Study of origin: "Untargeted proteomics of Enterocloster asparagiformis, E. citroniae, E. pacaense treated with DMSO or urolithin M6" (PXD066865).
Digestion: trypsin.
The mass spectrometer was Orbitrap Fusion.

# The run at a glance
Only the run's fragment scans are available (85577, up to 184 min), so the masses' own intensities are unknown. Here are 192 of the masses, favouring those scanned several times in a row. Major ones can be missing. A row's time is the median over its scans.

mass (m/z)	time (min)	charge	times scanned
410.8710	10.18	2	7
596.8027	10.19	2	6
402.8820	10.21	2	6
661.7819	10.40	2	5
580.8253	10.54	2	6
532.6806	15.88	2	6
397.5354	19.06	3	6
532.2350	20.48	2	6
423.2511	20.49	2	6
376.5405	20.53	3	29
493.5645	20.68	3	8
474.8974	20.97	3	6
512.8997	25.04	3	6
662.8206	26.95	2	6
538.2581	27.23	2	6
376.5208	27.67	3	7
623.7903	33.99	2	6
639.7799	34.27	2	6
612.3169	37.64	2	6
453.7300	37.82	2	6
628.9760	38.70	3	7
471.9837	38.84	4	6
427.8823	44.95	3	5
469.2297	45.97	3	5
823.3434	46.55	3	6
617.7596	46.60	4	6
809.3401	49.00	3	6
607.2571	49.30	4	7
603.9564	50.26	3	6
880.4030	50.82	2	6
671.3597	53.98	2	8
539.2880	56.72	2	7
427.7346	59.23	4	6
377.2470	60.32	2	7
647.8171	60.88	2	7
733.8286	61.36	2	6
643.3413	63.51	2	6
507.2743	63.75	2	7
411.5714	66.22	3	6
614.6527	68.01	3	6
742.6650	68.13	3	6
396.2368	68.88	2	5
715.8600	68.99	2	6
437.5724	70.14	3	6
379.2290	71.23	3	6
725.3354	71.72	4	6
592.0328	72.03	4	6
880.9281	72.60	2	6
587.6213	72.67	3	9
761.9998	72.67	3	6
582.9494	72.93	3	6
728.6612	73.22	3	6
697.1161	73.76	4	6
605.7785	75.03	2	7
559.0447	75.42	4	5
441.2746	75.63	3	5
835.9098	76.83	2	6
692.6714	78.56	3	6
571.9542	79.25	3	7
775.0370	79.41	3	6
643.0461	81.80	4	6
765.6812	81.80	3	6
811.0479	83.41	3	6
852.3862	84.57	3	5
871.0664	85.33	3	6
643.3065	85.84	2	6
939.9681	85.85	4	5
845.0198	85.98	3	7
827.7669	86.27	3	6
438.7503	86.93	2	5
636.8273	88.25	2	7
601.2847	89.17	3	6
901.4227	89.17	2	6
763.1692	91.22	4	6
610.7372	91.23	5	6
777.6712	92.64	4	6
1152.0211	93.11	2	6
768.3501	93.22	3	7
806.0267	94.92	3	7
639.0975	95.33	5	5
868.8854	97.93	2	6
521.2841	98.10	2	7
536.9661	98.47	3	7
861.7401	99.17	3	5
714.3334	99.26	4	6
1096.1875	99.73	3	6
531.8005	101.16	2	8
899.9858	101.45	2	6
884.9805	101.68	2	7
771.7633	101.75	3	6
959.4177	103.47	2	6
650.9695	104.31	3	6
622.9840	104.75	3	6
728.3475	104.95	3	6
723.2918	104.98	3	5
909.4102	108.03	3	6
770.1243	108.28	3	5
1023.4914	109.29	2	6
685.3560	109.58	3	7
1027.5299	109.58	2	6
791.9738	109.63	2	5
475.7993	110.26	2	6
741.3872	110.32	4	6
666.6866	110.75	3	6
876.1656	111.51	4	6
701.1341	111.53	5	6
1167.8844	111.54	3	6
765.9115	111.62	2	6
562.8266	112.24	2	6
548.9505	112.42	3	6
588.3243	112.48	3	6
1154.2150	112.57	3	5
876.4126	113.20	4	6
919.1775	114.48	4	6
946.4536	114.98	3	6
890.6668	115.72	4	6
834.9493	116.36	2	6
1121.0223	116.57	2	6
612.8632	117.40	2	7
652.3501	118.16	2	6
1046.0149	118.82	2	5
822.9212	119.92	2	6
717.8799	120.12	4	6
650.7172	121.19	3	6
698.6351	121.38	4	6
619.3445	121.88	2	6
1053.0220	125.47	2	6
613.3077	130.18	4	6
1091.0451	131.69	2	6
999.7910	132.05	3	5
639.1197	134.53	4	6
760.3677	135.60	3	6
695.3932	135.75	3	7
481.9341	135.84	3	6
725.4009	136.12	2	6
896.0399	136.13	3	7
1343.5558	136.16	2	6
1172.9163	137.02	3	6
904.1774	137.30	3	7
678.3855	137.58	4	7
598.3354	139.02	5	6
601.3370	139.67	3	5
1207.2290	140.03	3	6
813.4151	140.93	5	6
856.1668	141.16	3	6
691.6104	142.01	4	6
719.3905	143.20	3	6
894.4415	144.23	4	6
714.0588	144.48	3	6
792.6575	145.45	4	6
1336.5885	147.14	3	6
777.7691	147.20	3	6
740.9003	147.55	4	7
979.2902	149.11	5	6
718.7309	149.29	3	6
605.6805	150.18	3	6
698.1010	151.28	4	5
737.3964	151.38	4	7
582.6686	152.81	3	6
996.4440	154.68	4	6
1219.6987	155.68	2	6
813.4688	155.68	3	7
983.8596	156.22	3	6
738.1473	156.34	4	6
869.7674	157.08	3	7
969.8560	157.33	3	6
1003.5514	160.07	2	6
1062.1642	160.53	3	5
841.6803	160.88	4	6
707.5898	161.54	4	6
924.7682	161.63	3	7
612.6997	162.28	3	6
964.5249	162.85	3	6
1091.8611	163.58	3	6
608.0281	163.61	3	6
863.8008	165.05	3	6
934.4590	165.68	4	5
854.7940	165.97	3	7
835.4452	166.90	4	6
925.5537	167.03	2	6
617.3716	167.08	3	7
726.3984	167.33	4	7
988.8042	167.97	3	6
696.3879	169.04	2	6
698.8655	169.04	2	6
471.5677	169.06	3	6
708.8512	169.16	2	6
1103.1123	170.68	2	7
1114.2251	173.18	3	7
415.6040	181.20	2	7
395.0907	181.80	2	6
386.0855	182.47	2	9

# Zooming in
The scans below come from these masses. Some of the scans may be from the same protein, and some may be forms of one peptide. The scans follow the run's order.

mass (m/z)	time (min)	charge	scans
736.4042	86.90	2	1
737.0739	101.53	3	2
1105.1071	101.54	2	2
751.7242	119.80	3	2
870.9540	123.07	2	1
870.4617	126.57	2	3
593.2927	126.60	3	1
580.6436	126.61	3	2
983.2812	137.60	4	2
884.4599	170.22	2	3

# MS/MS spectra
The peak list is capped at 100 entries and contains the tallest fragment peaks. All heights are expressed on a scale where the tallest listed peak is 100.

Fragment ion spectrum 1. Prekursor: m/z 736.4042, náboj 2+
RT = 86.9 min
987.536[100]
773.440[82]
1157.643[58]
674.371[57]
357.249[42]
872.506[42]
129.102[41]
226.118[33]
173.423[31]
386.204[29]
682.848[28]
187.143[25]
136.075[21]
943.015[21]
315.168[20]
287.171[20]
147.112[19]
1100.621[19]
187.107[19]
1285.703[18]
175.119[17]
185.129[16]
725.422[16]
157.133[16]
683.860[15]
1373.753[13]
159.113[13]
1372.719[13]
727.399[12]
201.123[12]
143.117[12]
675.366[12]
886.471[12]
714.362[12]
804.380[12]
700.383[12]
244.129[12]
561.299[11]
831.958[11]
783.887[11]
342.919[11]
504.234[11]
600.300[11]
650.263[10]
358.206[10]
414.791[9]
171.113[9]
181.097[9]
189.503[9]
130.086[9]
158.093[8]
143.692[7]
Fragment annotation: 129.10 is y1-18 | 130.09 is y1-17 | 143.12 is int GL-28 | 147.11 is y1 | 159.11 is a2 | 171.11 is int GL | 187.11 is b2 | 226.12 is b3-18 | 244.13 is b3 | 287.17 is a4 | 315.17 is b4 | 357.25 is y3 | 600.30 is b7 | 674.37 is y6 | 727.40 is prec-18(2+) | 773.44 is y7 | 872.51 is y8 | 987.54 is y9 | 1100.62 is y10 | 1157.64 is y11 | 1285.70 is y13 | 1372.72 is y14
Suggested sequence: VSGAGLDVVSTEPIK
Est. probability: 0.99
Lower-ranked matches: none close
Protein: D-2-hydroxyacid dehydrogenase (ABID13_002832, A0A3E2VS58, Enterocloster citroniae)

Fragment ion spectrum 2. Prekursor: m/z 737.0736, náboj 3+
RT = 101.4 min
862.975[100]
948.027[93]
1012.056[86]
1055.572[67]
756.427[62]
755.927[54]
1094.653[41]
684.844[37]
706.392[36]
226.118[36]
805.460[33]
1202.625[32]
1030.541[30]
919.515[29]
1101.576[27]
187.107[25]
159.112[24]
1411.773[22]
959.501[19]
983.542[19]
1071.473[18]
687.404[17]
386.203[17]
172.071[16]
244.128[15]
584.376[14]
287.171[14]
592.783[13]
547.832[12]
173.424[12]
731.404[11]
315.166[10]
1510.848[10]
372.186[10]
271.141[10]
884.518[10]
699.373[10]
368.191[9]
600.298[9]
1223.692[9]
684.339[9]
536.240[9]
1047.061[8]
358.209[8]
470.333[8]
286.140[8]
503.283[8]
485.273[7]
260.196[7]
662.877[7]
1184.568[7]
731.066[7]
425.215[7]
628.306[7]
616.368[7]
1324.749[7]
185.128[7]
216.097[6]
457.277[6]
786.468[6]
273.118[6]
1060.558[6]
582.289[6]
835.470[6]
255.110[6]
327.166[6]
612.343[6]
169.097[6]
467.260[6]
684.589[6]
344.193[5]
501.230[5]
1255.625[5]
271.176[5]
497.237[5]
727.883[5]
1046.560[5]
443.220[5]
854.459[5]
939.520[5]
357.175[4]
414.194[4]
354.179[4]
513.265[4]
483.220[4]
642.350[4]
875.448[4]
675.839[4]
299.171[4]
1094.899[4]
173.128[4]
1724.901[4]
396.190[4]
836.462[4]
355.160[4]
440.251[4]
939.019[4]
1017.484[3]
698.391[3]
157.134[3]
Relative to scan 1, this peptide measures about 737.41 Da heavier. The peaks in common include scan 1's b2, b3, b4 and b7. Shifted by that mass: scan 1's y1 to 884.52 (y8 here), y3 to 1094.65 (y10 here), y6 to 1411.77 (y13 here), y7 to 1510.85 (y14 here).
Fragment annotation: 159.11 is a2 | 169.10 is b2-18 | 187.11 is b2 | 216.10 is int SGA | 226.12 is b3-18 | 244.13 is b3 | 260.20 is y2 | 273.12 is int SGAG | 286.14 is int GLD | 287.17 is a4 | 299.17 is int GAGL | 315.17 is b4 | 344.19 is a5 | 354.18 is b5-18 | 357.18 is int AGLD | 372.19 is b5 | 457.28 is a6 | 467.26 is b6-18 | 470.33 is y4 | 485.27 is b6 | 547.83 is y10(2+) | 582.29 is b7-18 | 584.38 is y5 | 600.30 is b7 | 662.88 is y12(2+) | 699.37 is b8 | 706.39 is y13(2+) | 731.07 is prec-18(3+) | 731.40 is prec-17(3+) | 755.93 is y14(2+) | 756.43 is y7 | 805.46 is y15(2+) | 854.46 is y16-17(2+) | 862.98 is y16(2+) | 884.52 is y8 | 919.52 is y17(2+) | 939.02 is y18-18(2+) | 939.52 is y18-17(2+) | 948.03 is y18(2+) | 983.54 is y19(2+) | 1012.06 is y20(2+) | 1046.56 is y21-18(2+) | 1047.06 is y21-17(2+) | 1055.57 is y21(2+) | 1094.65 is y10 | 1223.69 is y11 | 1324.75 is y12 | 1411.77 is y13 | 1510.85 is y14
Suggested sequence: VSGAGLDVVSTEPIKGDNPLLK
Est. probability: 0.99
Lower-ranked matches: none close
Protein: D-2-hydroxyacid dehydrogenase (ABID13_002832, A0A3E2VS58, Enterocloster citroniae)

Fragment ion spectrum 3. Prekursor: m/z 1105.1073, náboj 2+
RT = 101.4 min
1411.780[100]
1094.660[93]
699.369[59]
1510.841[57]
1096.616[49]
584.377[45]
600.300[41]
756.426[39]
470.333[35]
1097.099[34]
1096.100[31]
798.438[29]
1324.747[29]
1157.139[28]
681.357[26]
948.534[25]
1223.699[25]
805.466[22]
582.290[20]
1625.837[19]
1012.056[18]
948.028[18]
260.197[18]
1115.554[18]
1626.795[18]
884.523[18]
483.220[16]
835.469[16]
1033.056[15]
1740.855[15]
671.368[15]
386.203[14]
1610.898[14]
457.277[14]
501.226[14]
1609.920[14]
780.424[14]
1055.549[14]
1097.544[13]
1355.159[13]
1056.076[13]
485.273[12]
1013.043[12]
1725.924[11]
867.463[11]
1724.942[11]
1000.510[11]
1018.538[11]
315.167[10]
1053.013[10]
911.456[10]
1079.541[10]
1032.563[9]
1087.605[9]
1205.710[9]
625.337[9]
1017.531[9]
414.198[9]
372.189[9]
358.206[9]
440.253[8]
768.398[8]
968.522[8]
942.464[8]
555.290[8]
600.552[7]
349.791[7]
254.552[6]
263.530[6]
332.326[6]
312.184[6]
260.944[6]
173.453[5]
Same neutral mass as scan 2, in a different charge state and at about the same time. Shared peaks include scan 2's y8, y10, y11, y12, y13, y15(2+), y18(2+) and y20(2+).
Fragment annotation: 260.20 is y2 | 315.17 is b4 | 372.19 is b5 | 457.28 is a6 | 470.33 is y4 | 485.27 is b6 | 582.29 is b7-18 | 584.38 is y5 | 600.30 is b7 | 681.36 is b8-18 | 699.37 is b8 | 756.43 is y7 | 780.42 is b9-18 | 798.44 is b9 | 805.47 is y15(2+) | 867.46 is b10-18 | 884.52 is y8 | 948.03 is y18(2+) | 948.53 is y18(2+) iso1 | 1012.06 is y20(2+) | 1094.66 is y10 | 1096.10 is prec-18(2+) | 1097.54 is b12-18 | 1115.55 is b12 | 1223.70 is y11 | 1324.75 is y12 | 1411.78 is y13 | 1609.92 is y15 | 1625.84 is b17 | 1724.94 is y16
Suggested sequence: VSGAGLDVVSTEPIKGDNPLLK
Est. probability: 0.99
Lower-ranked matches: none close
Protein: D-2-hydroxyacid dehydrogenase (ABID13_002832, A0A3E2VS58, Enterocloster citroniae)

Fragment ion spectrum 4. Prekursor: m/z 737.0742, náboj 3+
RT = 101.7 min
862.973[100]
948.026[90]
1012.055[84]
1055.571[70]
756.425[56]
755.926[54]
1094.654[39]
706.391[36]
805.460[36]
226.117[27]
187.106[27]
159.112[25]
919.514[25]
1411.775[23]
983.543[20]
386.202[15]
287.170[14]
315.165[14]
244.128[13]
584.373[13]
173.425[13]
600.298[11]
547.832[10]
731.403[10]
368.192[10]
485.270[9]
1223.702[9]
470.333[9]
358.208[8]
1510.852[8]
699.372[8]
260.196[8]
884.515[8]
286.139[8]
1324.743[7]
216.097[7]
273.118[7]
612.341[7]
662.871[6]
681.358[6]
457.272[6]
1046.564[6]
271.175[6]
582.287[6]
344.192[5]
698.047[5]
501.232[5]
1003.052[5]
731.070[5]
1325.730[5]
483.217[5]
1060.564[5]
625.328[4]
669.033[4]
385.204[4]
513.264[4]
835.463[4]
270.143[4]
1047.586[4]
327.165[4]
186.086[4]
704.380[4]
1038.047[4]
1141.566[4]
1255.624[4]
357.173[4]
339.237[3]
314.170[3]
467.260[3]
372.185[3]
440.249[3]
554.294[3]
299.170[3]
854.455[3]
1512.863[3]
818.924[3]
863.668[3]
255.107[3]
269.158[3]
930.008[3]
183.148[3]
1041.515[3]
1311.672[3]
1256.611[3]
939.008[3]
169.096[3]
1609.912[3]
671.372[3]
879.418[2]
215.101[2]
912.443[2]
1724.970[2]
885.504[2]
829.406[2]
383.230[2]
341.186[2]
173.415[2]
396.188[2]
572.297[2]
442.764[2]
The same neutral mass as scan 3, in a different charge state and at about the same time. Shared peaks include scan 3's y10, y11, y12, y13, y15, y15(2+), y18(2+) and y20(2+).
Fragment annotation: 159.11 is a2 | 169.10 is b2-18 | 186.09 is int GAG | 187.11 is b2 | 215.10 is int DV | 216.10 is int SGA | 226.12 is b3-18 | 244.13 is b3 | 260.20 is y2 | 273.12 is int SGAG | 286.14 is int GLD | 287.17 is a4 | 299.17 is int GAGL | 314.17 is int DVV | 315.17 is b4 | 339.24 is int PIK | 344.19 is a5 | 357.17 is int AGLD | 372.19 is b5 | 385.20 is int GLDV | 442.76 is y8(2+) | 467.26 is b6-18 | 470.33 is y4 | 485.27 is b6 | 547.83 is y10(2+) | 582.29 is b7-18 | 584.37 is y5 | 600.30 is b7 | 625.33 is int PIKGDN | 662.87 is y12(2+) | 671.37 is a8 | 681.36 is b8-18 | 699.37 is b8 | 706.39 is y13(2+) | 731.07 is prec-18(3+) | 731.40 is prec-17(3+) | 755.93 is y14(2+) | 756.43 is y7 | 805.46 is y15(2+) | 854.46 is y16-17(2+) | 862.97 is y16(2+) | 884.52 is y8 | 919.51 is y17(2+) | 948.03 is y18(2+) | 983.54 is y19(2+) | 1003.05 is y20-18(2+) | 1012.06 is y20(2+) | 1046.56 is y21-18(2+) | 1055.57 is y21(2+) | 1094.65 is y10 | 1223.70 is y11 | 1324.74 is y12 | 1411.78 is y13 | 1510.85 is y14 | 1609.91 is y15
Suggested sequence: VSGAGLDVVSTEPIKGDNPLLK
Est. probability: 0.99
Lower-ranked matches: none close
Protein: D-2-hydroxyacid dehydrogenase (ABID13_002832, A0A3E2VS58, Enterocloster citroniae)

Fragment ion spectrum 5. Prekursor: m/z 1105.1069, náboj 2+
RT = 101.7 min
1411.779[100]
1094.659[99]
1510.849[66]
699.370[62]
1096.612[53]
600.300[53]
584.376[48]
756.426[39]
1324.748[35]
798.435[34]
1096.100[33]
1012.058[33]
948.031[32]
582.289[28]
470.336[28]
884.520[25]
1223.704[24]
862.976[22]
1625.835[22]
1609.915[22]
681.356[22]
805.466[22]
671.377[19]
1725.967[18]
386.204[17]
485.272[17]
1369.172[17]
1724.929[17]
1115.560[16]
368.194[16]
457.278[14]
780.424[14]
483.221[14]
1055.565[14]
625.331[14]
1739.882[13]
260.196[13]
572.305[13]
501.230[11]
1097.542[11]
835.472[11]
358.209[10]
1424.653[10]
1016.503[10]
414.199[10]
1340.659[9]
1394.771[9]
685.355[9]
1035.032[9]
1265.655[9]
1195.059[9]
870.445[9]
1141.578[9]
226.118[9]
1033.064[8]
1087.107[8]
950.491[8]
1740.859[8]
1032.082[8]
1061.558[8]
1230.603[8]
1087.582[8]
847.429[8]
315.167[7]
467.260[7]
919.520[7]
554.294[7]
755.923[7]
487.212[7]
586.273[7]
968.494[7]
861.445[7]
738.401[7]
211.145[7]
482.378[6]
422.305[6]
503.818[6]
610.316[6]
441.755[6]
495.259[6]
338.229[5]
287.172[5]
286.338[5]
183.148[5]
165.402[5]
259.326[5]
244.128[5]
The same neutral mass as scan 2, in a different charge state and at about the same time. Shared peaks include scan 2's y13, y14, y15(2+), y16(2+), y17(2+), y18(2+), y20(2+) and y21(2+).
Fragment annotation: 183.15 is int PI-28 | 211.15 is int PI | 226.12 is b3-18 | 244.13 is b3 | 260.20 is y2 | 287.17 is a4 | 315.17 is b4 | 457.28 is a6 | 467.26 is b6-18 | 470.34 is y4 | 485.27 is b6 | 572.31 is a7 | 582.29 is b7-18 | 584.38 is y5 | 600.30 is b7 | 625.33 is int PIKGDN | 671.38 is a8 | 681.36 is b8-18 | 699.37 is b8 | 756.43 is y7 | 780.42 is b9-18 | 798.44 is b9 | 805.47 is y15(2+) | 861.45 is b18-18(2+) | 862.98 is y16(2+) | 870.45 is b18(2+) | 884.52 is y8 | 919.52 is y17(2+) | 948.03 is y18(2+) | 1012.06 is y20(2+) | 1055.57 is y21(2+) | 1094.66 is y10 | 1096.10 is prec-18(2+) | 1097.54 is b12-18 | 1115.56 is b12 | 1223.70 is y11 | 1324.75 is y12 | 1411.78 is y13 | 1510.85 is y14 | 1609.92 is y15 | 1625.84 is b17 | 1724.93 is y16 | 1739.88 is b18
Suggested sequence: VSGAGLDVVSTEPIKGDNPLLK
Est. probability: 0.99
Lower-ranked matches: none close
Protein: D-2-hydroxyacid dehydrogenase (ABID13_002832, A0A3E2VS58, Enterocloster citroniae)

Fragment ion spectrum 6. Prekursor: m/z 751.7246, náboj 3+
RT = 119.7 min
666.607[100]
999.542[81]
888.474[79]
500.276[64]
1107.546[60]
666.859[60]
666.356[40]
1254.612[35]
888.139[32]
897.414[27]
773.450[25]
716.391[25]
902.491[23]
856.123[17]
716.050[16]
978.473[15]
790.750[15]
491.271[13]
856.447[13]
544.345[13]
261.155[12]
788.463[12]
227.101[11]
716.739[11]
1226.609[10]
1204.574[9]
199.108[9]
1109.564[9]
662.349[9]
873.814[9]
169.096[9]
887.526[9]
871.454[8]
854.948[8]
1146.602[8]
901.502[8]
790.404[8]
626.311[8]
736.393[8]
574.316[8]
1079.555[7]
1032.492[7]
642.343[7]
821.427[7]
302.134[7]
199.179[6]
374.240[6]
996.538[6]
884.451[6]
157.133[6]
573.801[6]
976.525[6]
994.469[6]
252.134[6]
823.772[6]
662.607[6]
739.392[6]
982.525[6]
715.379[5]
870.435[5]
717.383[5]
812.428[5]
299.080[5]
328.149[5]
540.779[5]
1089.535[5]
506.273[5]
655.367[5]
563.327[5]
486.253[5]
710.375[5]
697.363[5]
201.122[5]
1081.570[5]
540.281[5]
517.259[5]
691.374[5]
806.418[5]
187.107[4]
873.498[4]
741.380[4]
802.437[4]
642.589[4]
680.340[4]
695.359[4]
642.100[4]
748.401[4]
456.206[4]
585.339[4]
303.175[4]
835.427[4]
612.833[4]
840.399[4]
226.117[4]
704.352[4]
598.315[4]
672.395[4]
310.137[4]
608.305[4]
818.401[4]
Fragment annotation: 261.16 is y2 | 302.13 is b3 | 310.14 is int PET-18 | 328.15 is int PET | 374.24 is y3 | 456.21 is int PETQ | 486.25 is b5 | 491.27 is y9-18(2+) | 500.28 is y9(2+) | 544.35 is y5 | 573.80 is y10(2+) | 626.31 is int PETQGI | 655.37 is y6-17 | 672.40 is y6 | 736.39 is b7 | 773.45 is y7 | 884.45 is y15(2+) | 897.41 is b8 | 902.49 is y8 | 976.53 is y17(2+) | 982.53 is y9-17 | 994.47 is b9 | 999.54 is y9 | 1079.56 is a10 | 1089.54 is b10-18 | 1107.55 is b10 | 1146.60 is y10 | 1254.61 is b11
Suggested sequence: SDVIALHC[+58.0055]PLFPETQGIINK
Est. probability: 0.90
Lower-ranked matches: none close
Protein: D-2-hydroxyacid dehydrogenase (ABID13_002832, A0A3E2VS58, Enterocloster citroniae)

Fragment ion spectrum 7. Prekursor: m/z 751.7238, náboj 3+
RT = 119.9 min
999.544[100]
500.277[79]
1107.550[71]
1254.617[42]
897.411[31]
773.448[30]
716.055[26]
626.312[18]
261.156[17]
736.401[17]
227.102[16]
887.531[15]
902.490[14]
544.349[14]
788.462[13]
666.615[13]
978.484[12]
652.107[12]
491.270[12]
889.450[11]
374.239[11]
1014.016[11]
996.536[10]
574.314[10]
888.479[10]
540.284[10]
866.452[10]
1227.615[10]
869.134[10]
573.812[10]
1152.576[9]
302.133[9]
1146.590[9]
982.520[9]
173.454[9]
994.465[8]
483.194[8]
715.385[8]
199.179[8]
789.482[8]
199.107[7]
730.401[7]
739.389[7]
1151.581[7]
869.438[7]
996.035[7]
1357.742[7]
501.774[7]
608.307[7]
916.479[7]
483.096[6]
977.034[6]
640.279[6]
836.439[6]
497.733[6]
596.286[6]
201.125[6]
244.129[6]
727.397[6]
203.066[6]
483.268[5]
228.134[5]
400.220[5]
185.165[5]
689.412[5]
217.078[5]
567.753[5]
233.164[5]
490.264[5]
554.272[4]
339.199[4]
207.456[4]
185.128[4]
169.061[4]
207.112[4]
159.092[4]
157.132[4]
The same precursor as scan 6 and at about the same time. The peaks in common include that scan's y2, y3, y5, y7, y8, y9, y9(2+) and y10(2+).
Fragment annotation: 157.13 is int IA-28 | 185.13 is int IA | 199.11 is int PE-28 | 203.07 is b2 | 227.10 is int PE | 228.13 is int IN | 244.13 is y2-17 | 261.16 is y2 | 302.13 is b3 | 374.24 is y3 | 400.22 is int TQGI | 491.27 is y9-18(2+) | 497.73 is b9(2+) | 500.28 is y9(2+) | 544.35 is y5 | 554.27 is b10(2+) | 573.81 is y10(2+) | 574.31 is y10(2+) iso1 | 626.31 is int PETQGI | 736.40 is b7 | 773.45 is y7 | 897.41 is b8 | 902.49 is y8 | 982.52 is y9-17 | 994.47 is b9 | 999.54 is y9 | 1107.55 is b10 | 1254.62 is b11
Suggested sequence: SDVIALHC[+58.0055]PLFPETQGIINK
Est. probability: 0.90
Lower-ranked matches: none close
Protein: D-2-hydroxyacid dehydrogenase (ABID13_002832, A0A3E2VS58, Enterocloster citroniae)

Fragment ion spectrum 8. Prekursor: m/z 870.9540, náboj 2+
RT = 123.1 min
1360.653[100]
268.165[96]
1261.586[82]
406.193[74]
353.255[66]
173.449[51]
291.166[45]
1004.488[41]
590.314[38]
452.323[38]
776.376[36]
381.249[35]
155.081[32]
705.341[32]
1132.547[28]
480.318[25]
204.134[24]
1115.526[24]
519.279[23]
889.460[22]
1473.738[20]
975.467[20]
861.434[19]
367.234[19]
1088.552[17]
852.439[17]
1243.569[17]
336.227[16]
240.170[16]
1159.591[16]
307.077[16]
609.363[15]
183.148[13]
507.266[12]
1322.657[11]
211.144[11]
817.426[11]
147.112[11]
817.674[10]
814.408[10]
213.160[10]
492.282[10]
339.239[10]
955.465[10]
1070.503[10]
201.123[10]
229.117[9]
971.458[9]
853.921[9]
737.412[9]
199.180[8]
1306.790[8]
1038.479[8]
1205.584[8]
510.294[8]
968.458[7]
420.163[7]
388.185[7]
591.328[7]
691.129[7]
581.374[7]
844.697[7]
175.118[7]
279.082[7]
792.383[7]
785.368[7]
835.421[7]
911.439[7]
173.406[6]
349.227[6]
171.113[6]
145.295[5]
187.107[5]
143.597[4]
Fragment annotation: 147.11 is y1 | 155.08 is b2 | 183.15 is int PL-28 | 187.11 is y2-17 | 201.12 is int VE-28 | 204.13 is y2 | 211.14 is int PL | 213.16 is int IV | 229.12 is int VE | 240.17 is a3 | 268.17 is b3 | 291.17 is y3 | 353.26 is a4 | 381.25 is b4 | 388.19 is y4-18 | 406.19 is y4 | 452.32 is a5 | 480.32 is b5 | 519.28 is y5 | 590.31 is y6 | 609.36 is b6 | 705.34 is y7 | 737.41 is b7 | 776.38 is y8 | 835.42 is b8-17 | 852.44 is b8 | 889.46 is y9 | 1004.49 is y10 | 1115.53 is y11-17 | 1132.55 is y11 | 1243.57 is y12-18 | 1261.59 is y12 | 1360.65 is y13 | 1473.74 is y14
Suggested sequence: GPLIVEQDLADALN(+0.98)SGK
Est. probability: 0.99
Lower-ranked matches: none close
Protein: D-2-hydroxyacid dehydrogenase (ABID13_002832, A0A3E2VS58, Enterocloster citroniae)

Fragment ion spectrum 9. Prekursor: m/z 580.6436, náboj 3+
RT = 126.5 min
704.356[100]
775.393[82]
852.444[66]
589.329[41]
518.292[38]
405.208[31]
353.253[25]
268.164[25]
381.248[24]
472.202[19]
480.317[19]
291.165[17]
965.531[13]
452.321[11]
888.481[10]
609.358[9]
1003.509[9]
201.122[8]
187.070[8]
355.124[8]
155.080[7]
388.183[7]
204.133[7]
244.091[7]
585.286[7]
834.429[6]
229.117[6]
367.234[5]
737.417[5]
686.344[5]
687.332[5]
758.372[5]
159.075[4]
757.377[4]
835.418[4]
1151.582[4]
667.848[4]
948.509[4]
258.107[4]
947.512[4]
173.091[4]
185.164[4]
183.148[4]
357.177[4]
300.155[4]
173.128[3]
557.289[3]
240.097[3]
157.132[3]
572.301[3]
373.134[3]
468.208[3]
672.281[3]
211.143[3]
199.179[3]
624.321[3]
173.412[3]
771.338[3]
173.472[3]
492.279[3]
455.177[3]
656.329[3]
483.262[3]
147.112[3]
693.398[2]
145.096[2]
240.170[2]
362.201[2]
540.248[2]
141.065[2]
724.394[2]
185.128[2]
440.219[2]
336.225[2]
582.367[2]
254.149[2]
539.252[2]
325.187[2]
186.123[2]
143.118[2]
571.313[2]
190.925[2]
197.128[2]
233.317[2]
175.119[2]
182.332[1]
Against scan 8, the neutral mass is about 0.98 Da lighter. Recurring here: scan 8's b4, b5, b6, b7, b8, y1, y2 and y3. Moved by the same mass: that scan's y4 to 405.21, y5 to 518.29, y6 to 589.33, y7 to 704.36, y8 to 775.39.
Fragment annotation: 147.11 is y1 | 155.08 is b2 | 157.13 is int LA-28 | 159.08 is int AD-28 | 183.15 is int PL-28 | 185.13 is int LA | 186.12 is y2-18 | 187.07 is int AD | 201.12 is int VE-28 | 204.13 is y2 | 211.14 is int PL | 229.12 is int VE | 240.10 is int EQ-18 | 240.17 is a3 | 244.09 is int QD | 258.11 is int EQ | 268.16 is b3 | 291.17 is y3 | 300.16 is int DLA | 353.25 is a4 | 355.12 is int EQD-18 | 357.18 is int VEQ | 373.13 is int EQD | 381.25 is b4 | 388.18 is y4-17 | 405.21 is y4 | 452.32 is a5 | 472.20 is int VEQD | 480.32 is b5 | 518.29 is y5 | 571.31 is y6-18 | 572.30 is y6-17 | 589.33 is y6 | 609.36 is b6 | 686.34 is y7-18 | 687.33 is y7-17 | 704.36 is y7 | 737.42 is b7 | 757.38 is y8-18 | 758.37 is y8-17 | 775.39 is y8 | 834.43 is b8-18 | 835.42 is b8-17 | 852.44 is b8 | 888.48 is y9 | 947.51 is b9-18 | 948.51 is b9-17 | 965.53 is b9 | 1003.51 is y10 | 1151.58 is b11
Suggested sequence: GPLIVEQDLADALNSGK
Est. probability: 0.99
Lower-ranked matches: none close
Protein: D-2-hydroxyacid dehydrogenase (ABID13_002832, A0A3E2VS58, Enterocloster citroniae)

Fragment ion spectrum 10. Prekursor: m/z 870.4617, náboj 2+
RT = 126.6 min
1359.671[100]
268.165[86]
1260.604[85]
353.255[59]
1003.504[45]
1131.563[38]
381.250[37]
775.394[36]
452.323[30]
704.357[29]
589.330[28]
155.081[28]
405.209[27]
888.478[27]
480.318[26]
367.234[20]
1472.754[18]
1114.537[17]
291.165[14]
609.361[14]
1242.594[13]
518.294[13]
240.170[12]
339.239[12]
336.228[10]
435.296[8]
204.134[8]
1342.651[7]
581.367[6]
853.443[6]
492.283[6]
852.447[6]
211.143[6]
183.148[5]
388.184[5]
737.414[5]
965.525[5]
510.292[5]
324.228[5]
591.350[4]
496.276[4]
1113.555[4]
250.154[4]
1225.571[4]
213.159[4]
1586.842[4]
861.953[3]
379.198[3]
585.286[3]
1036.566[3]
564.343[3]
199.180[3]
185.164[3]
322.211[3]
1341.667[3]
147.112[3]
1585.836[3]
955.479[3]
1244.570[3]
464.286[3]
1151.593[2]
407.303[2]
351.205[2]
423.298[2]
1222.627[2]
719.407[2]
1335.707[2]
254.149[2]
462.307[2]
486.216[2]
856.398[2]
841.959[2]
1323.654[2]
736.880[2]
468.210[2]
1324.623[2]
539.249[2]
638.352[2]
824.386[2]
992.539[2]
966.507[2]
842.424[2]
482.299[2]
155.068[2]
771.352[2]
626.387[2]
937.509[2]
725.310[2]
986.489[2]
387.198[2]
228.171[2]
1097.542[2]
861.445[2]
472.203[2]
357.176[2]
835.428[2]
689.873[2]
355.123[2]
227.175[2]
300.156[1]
Same neutral mass as scan 9, in a different charge state and at about the same time. Recurring here: scan 9's y3, y4, y5, y6, y7, y8, y9 and y10.
Fragment annotation: 147.11 is y1 | 155.08 is b2 | 183.15 is int PL-28 | 185.16 is int IV-28 | 199.18 is int LI-28 | 204.13 is y2 | 211.14 is int PL | 213.16 is int IV | 227.18 is int LI | 240.17 is a3 | 250.15 is b3-18 | 268.17 is b3 | 291.17 is y3 | 300.16 is int DLA | 324.23 is int PLI | 353.26 is a4 | 357.18 is int VEQ | 379.20 is y8-18(2+) | 381.25 is b4 | 387.20 is y4-18 | 388.18 is y4-17 | 405.21 is y4 | 423.30 is int PLIV | 452.32 is a5 | 462.31 is b5-18 | 472.20 is int VEQD | 480.32 is b5 | 486.22 is int EQDL | 518.29 is y5 | 581.37 is a6 | 589.33 is y6 | 591.35 is b6-18 | 609.36 is b6 | 704.36 is y7 | 719.41 is b7-18 | 736.88 is y14(2+) | 737.41 is b7 | 775.39 is y8 | 852.45 is b8 | 853.44 is b8 iso1 | 861.95 is prec-17(2+) | 888.48 is y9 | 965.53 is b9 | 1003.50 is y10 | 1036.57 is b10 | 1113.56 is y11-18 | 1114.54 is y11-17 | 1131.56 is y11 | 1151.59 is b11 | 1222.63 is b12 | 1242.59 is y12-18 | 1260.60 is y12 | 1335.71 is b13 | 1341.67 is y13-18 | 1342.65 is y13-17 | 1359.67 is y13 | 1472.75 is y14 | 1585.84 is y15 | 1586.84 is y15 iso1
Suggested sequence: GPLIVEQDLADALNSGK
Est. probability: 0.99
Lower-ranked matches: none close
Protein: D-2-hydroxyacid dehydrogenase (ABID13_002832, A0A3E2VS58, Enterocloster citroniae)

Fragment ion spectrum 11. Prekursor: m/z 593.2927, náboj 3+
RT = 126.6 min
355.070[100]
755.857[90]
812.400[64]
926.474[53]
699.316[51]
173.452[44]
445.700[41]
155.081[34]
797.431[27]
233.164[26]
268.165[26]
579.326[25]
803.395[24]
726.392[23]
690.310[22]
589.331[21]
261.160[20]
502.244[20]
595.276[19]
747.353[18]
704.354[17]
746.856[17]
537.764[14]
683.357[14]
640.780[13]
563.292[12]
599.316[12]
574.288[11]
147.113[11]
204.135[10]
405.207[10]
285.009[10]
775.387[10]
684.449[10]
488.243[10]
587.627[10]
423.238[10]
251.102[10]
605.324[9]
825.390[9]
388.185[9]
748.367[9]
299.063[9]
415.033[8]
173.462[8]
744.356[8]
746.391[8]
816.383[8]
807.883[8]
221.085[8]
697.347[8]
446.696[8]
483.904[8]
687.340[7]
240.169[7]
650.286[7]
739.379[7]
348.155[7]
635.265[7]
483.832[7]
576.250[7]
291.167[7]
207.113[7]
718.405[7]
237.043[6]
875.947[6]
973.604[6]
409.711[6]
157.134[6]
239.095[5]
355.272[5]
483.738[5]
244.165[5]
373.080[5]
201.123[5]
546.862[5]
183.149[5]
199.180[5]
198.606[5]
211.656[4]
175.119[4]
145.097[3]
Relative to scan 9, this peptide measures about 37.95 Da heavier. Recurring here: scan 9's b3, y1, y2, y3, y4, y6, y7 and y8.
Fragment annotation: 147.11 is y1 | 155.08 is b2 | 204.14 is y2 | 240.17 is a3 | 268.17 is b3 | 291.17 is y3 | 388.19 is y4-17 | 405.21 is y4 | 574.29 is y16(3+) | 589.33 is y6 | 640.78 is y12-18(2+) | 687.34 is y7-17 | 690.31 is y13-18(2+) | 699.32 is y13(2+) | 704.35 is y7 | 746.86 is y14-18(2+) | 747.35 is y14-17(2+) | 755.86 is y14(2+) | 775.39 is y8 | 803.40 is y15-18(2+) | 812.40 is y15(2+)
Suggested sequence: GPLIVEQDLADALNSGK with a calcium ion in place of two protons (+37.947 Da); the site is not settled
Est. probability: 0.90
Lower-ranked matches: none close
Protein: D-2-hydroxyacid dehydrogenase (ABID13_002832, A0A3E2VS58, Enterocloster citroniae)

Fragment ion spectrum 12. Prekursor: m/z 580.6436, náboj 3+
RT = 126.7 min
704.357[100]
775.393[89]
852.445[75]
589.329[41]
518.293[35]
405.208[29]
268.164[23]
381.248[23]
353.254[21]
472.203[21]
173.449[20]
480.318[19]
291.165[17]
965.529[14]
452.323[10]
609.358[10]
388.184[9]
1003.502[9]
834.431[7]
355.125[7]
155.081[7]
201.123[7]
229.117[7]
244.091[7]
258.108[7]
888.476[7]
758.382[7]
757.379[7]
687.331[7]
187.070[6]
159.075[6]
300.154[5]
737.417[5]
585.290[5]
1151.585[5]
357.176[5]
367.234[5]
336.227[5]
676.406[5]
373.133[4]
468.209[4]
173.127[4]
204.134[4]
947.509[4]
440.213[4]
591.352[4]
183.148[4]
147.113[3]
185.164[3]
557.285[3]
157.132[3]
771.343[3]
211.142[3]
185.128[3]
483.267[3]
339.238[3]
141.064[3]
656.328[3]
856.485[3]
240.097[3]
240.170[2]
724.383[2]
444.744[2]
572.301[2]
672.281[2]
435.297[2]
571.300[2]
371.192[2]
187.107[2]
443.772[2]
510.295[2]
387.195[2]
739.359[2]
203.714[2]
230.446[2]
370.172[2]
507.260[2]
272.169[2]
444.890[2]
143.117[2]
The same precursor as scan 9 and at about the same time. The peaks in common include that scan's y3, y4, y5, y6, y7, y8, y9 and y10.
Fragment annotation: 147.11 is y1 | 155.08 is b2 | 157.13 is int LA-28 | 159.08 is int AD-28 | 183.15 is int PL-28 | 185.13 is int LA | 187.07 is int AD | 187.11 is y2-17 | 201.12 is int VE-28 | 204.13 is y2 | 211.14 is int PL | 229.12 is int VE | 240.10 is int EQ-18 | 240.17 is a3 | 244.09 is int QD | 258.11 is int EQ | 268.16 is b3 | 291.17 is y3 | 300.15 is int DLA | 353.25 is a4 | 355.13 is int EQD-18 | 357.18 is int VEQ | 371.19 is int LADA | 373.13 is int EQD | 381.25 is b4 | 387.20 is y4-18 | 388.18 is y4-17 | 405.21 is y4 | 444.74 is y9(2+) | 452.32 is a5 | 472.20 is int VEQD | 480.32 is b5 | 518.29 is y5 | 572.30 is y6-17 | 589.33 is y6 | 591.35 is b6-18 | 609.36 is b6 | 687.33 is y7-17 | 704.36 is y7 | 737.42 is b7 | 757.38 is y8-18 | 775.39 is y8 | 834.43 is b8-18 | 852.45 is b8 | 888.48 is y9 | 947.51 is b9-18 | 965.53 is b9 | 1003.50 is y10 | 1151.59 is b11
Suggested sequence: GPLIVEQDLADALNSGK
Est. probability: 0.99
Lower-ranked matches: none close
Protein: D-2-hydroxyacid dehydrogenase (ABID13_002832, A0A3E2VS58, Enterocloster citroniae)

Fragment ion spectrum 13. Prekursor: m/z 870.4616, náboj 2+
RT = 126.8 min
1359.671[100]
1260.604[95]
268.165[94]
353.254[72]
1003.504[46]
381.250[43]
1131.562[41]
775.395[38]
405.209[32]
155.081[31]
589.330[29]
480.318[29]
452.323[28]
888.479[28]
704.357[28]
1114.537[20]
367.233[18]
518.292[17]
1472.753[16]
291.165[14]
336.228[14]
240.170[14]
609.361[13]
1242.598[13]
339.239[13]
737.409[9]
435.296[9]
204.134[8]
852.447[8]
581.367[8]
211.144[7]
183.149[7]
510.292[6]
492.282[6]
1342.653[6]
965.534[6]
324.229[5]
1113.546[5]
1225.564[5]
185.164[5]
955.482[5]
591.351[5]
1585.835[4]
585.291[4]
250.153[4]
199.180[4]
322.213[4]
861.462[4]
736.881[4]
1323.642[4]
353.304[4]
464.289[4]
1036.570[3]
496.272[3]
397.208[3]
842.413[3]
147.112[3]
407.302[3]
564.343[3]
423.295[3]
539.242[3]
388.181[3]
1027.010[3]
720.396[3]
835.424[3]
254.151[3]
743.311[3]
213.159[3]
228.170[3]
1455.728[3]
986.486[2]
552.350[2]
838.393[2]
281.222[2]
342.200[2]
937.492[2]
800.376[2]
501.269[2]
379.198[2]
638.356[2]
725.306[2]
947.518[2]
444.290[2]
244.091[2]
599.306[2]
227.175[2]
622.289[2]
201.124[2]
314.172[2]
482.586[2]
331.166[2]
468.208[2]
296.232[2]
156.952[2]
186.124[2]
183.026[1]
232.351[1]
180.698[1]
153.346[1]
The same precursor as scan 10 and at about the same time. Shared peaks include scan 10's y9, y10, y11, y12, y13, y14, y14(2+) and y15.
Fragment annotation: 147.11 is y1 | 155.08 is b2 | 183.15 is int PL-28 | 185.16 is int IV-28 | 186.12 is y2-18 | 199.18 is int LI-28 | 204.13 is y2 | 211.14 is int PL | 213.16 is int IV | 227.18 is int LI | 240.17 is a3 | 244.09 is int QD | 250.15 is b3-18 | 268.17 is b3 | 291.17 is y3 | 324.23 is int PLI | 342.20 is int IVE | 353.25 is a4 | 379.20 is y8-18(2+) | 381.25 is b4 | 388.18 is y4-17 | 405.21 is y4 | 423.30 is int PLIV | 452.32 is a5 | 480.32 is b5 | 501.27 is y5-17 | 518.29 is y5 | 581.37 is a6 | 589.33 is y6 | 591.35 is b6-18 | 609.36 is b6 | 622.29 is y12-17(2+) | 704.36 is y7 | 720.40 is b7-17 | 736.88 is y14(2+) | 775.40 is y8 | 835.42 is b8-17 | 852.45 is b8 | 861.46 is prec-18(2+) | 888.48 is y9 | 947.52 is b9-18 | 965.53 is b9 | 986.49 is y10-17 | 1003.50 is y10 | 1036.57 is b10 | 1113.55 is y11-18 | 1114.54 is y11-17 | 1131.56 is y11 | 1242.60 is y12-18 | 1260.60 is y12 | 1342.65 is y13-17 | 1359.67 is y13 | 1455.73 is y14-17 | 1472.75 is y14 | 1585.84 is y15
Suggested sequence: GPLIVEQDLADALNSGK
Est. probability: 0.99
Lower-ranked matches: none close
Protein: D-2-hydroxyacid dehydrogenase (ABID13_002832, A0A3E2VS58, Enterocloster citroniae)

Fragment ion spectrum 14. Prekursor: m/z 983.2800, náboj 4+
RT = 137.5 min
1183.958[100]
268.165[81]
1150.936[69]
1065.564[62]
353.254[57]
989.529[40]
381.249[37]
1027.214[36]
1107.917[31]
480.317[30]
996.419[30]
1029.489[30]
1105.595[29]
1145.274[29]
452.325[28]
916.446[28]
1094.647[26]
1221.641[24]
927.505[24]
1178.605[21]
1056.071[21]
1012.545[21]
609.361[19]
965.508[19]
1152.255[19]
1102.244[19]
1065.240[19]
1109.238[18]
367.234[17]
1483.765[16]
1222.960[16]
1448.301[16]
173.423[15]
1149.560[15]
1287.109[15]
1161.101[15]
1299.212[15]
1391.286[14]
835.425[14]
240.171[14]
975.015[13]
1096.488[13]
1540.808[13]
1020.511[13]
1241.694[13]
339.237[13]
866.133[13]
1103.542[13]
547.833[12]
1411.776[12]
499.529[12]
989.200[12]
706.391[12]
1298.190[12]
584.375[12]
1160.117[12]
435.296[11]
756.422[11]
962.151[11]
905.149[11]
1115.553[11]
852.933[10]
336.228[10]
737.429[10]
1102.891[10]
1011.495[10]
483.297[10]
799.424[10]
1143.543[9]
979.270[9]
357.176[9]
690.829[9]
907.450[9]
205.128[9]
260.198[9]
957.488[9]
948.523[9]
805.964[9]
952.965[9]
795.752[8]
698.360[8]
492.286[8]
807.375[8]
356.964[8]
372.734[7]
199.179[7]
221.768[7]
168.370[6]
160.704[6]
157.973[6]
Against scan 4, this peptide measures about 1720.89 Da heavier. The peaks in common include that scan's y2, y5, y7, y10, y10(2+), y13 and y13(2+).
Fragment annotation: 240.17 is a3 | 260.20 is y2 | 268.17 is b3 | 339.24 is int PIK | 353.25 is a4 | 357.18 is int VEQ | 381.25 is b4 | 452.33 is y4-18 | 480.32 is b5 | 547.83 is y10(2+) | 584.38 is y5 | 609.36 is b6 | 706.39 is y13(2+) | 737.43 is b7 | 756.42 is y7 | 835.43 is b8-17 | 852.93 is b17-17(2+) | 965.51 is y29(3+) | 989.20 is y30(3+) | 989.53 is y30(3+) iso1 | 1065.24 is y32(3+) | 1094.65 is y10 | 1107.92 is y33(3+) | 1150.94 is y34(3+) | 1161.10 is b24(2+) | 1183.96 is y35(3+) | 1221.64 is y36(3+) | 1298.19 is y26(2+) | 1411.78 is y13
Suggested sequence: GPLIVEQDLADALNSGKVSGAGLDVVSTEPIKGDNPLLK
Est. probability: 0.90
Lower-ranked matches: none close
Protein: D-2-hydroxyacid dehydrogenase (ABID13_002832, A0A3E2VS58, Enterocloster citroniae)

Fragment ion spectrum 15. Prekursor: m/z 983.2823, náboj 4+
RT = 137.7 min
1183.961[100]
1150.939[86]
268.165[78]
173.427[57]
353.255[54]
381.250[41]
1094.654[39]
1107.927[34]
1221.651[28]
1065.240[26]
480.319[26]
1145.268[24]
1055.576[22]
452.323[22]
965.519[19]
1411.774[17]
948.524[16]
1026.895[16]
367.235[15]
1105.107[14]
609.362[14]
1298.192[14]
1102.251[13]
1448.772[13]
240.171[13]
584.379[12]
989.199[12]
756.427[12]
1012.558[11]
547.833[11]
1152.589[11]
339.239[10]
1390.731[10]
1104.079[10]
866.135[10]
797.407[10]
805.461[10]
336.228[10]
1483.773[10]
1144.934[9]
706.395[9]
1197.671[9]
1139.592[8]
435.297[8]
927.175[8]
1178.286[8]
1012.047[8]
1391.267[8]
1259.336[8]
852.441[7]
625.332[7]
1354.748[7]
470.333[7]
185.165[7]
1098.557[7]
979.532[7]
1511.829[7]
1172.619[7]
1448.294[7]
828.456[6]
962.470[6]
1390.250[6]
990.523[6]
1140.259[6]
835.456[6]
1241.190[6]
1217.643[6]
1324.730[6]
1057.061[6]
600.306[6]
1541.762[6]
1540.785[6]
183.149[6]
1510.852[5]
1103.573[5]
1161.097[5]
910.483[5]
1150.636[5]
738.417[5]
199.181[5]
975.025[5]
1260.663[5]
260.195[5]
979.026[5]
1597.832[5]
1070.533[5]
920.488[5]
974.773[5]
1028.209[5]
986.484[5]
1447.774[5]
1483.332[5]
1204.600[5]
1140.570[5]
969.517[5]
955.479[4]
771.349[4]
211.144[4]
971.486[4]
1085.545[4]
Same precursor as scan 14 and at about the same time. The peaks in common include that scan's y13(2+), y26(2+), y30(3+), y32(3+), y33(3+), y34(3+), y35(3+) and y36(3+).
Fragment annotation: 183.15 is int PL-28 | 211.14 is int PL | 240.17 is a3 | 260.20 is y2 | 268.17 is b3 | 339.24 is int PIK | 353.26 is a4 | 381.25 is b4 | 452.32 is y4-18 | 470.33 is y4 | 480.32 is b5 | 547.83 is y10(2+) | 584.38 is y5 | 609.36 is b6 | 625.33 is int PIKGDN | 706.40 is y13(2+) | 738.42 is y7-18 | 756.43 is y7 | 805.46 is y15(2+) | 852.44 is b8 | 927.18 is y28(3+) | 965.52 is b9 | 975.03 is y19-17(2+) | 979.03 is prec-17(4+) | 989.20 is y30(3+) | 1012.05 is y20(2+) | 1026.90 is y31(3+) | 1055.58 is y21(2+) | 1065.24 is y32(3+) | 1094.65 is y10 | 1103.57 is b23(2+) | 1104.08 is b23(2+) iso1 | 1105.11 is y22(2+) | 1107.93 is y33(3+) | 1150.94 is y34(3+) | 1152.59 is b24-17(2+) | 1161.10 is b24(2+) | 1183.96 is y35(3+) | 1197.67 is y24(2+) | 1204.60 is b12-18 | 1221.65 is y36(3+) | 1241.19 is y25(2+) | 1259.34 is y37(3+) | 1298.19 is y26(2+) | 1324.73 is y12 | 1354.75 is y27(2+) | 1390.25 is y28(2+) | 1411.77 is y13 | 1447.77 is y29(2+) | 1510.85 is y14
Suggested sequence: GPLIVEQDLADALNSGKVSGAGLDVVSTEPIKGDNPLLK
Est. probability: 0.99
Lower-ranked matches: none close
Protein: D-2-hydroxyacid dehydrogenase (ABID13_002832, A0A3E2VS58, Enterocloster citroniae)

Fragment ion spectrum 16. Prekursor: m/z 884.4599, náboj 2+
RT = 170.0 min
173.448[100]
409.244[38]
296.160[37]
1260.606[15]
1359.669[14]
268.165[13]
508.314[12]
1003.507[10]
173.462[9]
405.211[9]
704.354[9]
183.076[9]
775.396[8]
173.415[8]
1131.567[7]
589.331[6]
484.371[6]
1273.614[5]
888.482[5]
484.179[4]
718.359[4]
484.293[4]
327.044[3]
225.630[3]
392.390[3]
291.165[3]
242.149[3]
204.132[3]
Relative to scan 9, the neutral mass is about 28.00 Da heavier. The peaks in common include scan 9's y2, y3, y4, y6, y7, y8, y9 and y10. Moved by the same mass: that scan's b2 to 183.08, b3 to 296.16, b4 to 409.24, b5 to 508.31.
Fragment annotation: 183.08 is b2 | 204.13 is y2 | 268.17 is a3 | 291.17 is y3 | 296.16 is b3 | 405.21 is y4 | 409.24 is b4 | 508.31 is b5 | 589.33 is y6 | 704.35 is y7 | 775.40 is y8 | 888.48 is y9 | 1003.51 is y10 | 1131.57 is y11 | 1260.61 is y12 | 1359.67 is y13
Suggested sequence: (+27.99)-GPLIVEQDLADALNSGK
Est. probability: 0.90
Lower-ranked matches: none close
Protein: D-2-hydroxyacid dehydrogenase (ABID13_002832, A0A3E2VS58, Enterocloster citroniae)

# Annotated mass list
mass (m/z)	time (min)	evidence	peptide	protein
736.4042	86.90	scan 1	VSGAGLDVVSTEPIK	D-2-hydroxyacid dehydrogenase (A0A3E2VS58)
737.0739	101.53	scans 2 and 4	VSGAGLDVVSTEPIKGDNPLLK	D-2-hydroxyacid dehydrogenase (A0A3E2VS58)
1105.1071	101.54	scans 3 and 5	VSGAGLDVVSTEPIKGDNPLLK	D-2-hydroxyacid dehydrogenase (A0A3E2VS58)
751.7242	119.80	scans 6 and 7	SDVIALHC[+58.0055]PLFPETQGIINK	D-2-hydroxyacid dehydrogenase (A0A3E2VS58)
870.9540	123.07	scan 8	GPLIVEQDLADALN(+0.98)SGK	D-2-hydroxyacid dehydrogenase (A0A3E2VS58)
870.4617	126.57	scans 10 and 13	GPLIVEQDLADALNSGK	D-2-hydroxyacid dehydrogenase (A0A3E2VS58)
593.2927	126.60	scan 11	GPLIVEQDLADALNSGK with a calcium ion in place of two protons (+37.947 Da); the site is not settled	D-2-hydroxyacid dehydrogenase (A0A3E2VS58)
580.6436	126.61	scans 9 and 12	GPLIVEQDLADALNSGK	D-2-hydroxyacid dehydrogenase (A0A3E2VS58)
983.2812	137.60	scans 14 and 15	GPLIVEQDLADALNSGKVSGAGLDVVSTEPIKGDNPLLK	D-2-hydroxyacid dehydrogenase (A0A3E2VS58)
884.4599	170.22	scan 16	(+27.99)-GPLIVEQDLADALNSGK	D-2-hydroxyacid dehydrogenase (A0A3E2VS58)

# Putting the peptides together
- Scans 1, 2, 3, 4, 5, 6, 7, 8, 9, 10, 11, 12, 13, 14, 15 and 16: 5 peptides of D-2-hydroxyacid dehydrogenase (ABID13_002832, A0A3E2VS58, Enterocloster citroniae). These scans cover residues 203-222 and 240-278 of its 320 residues.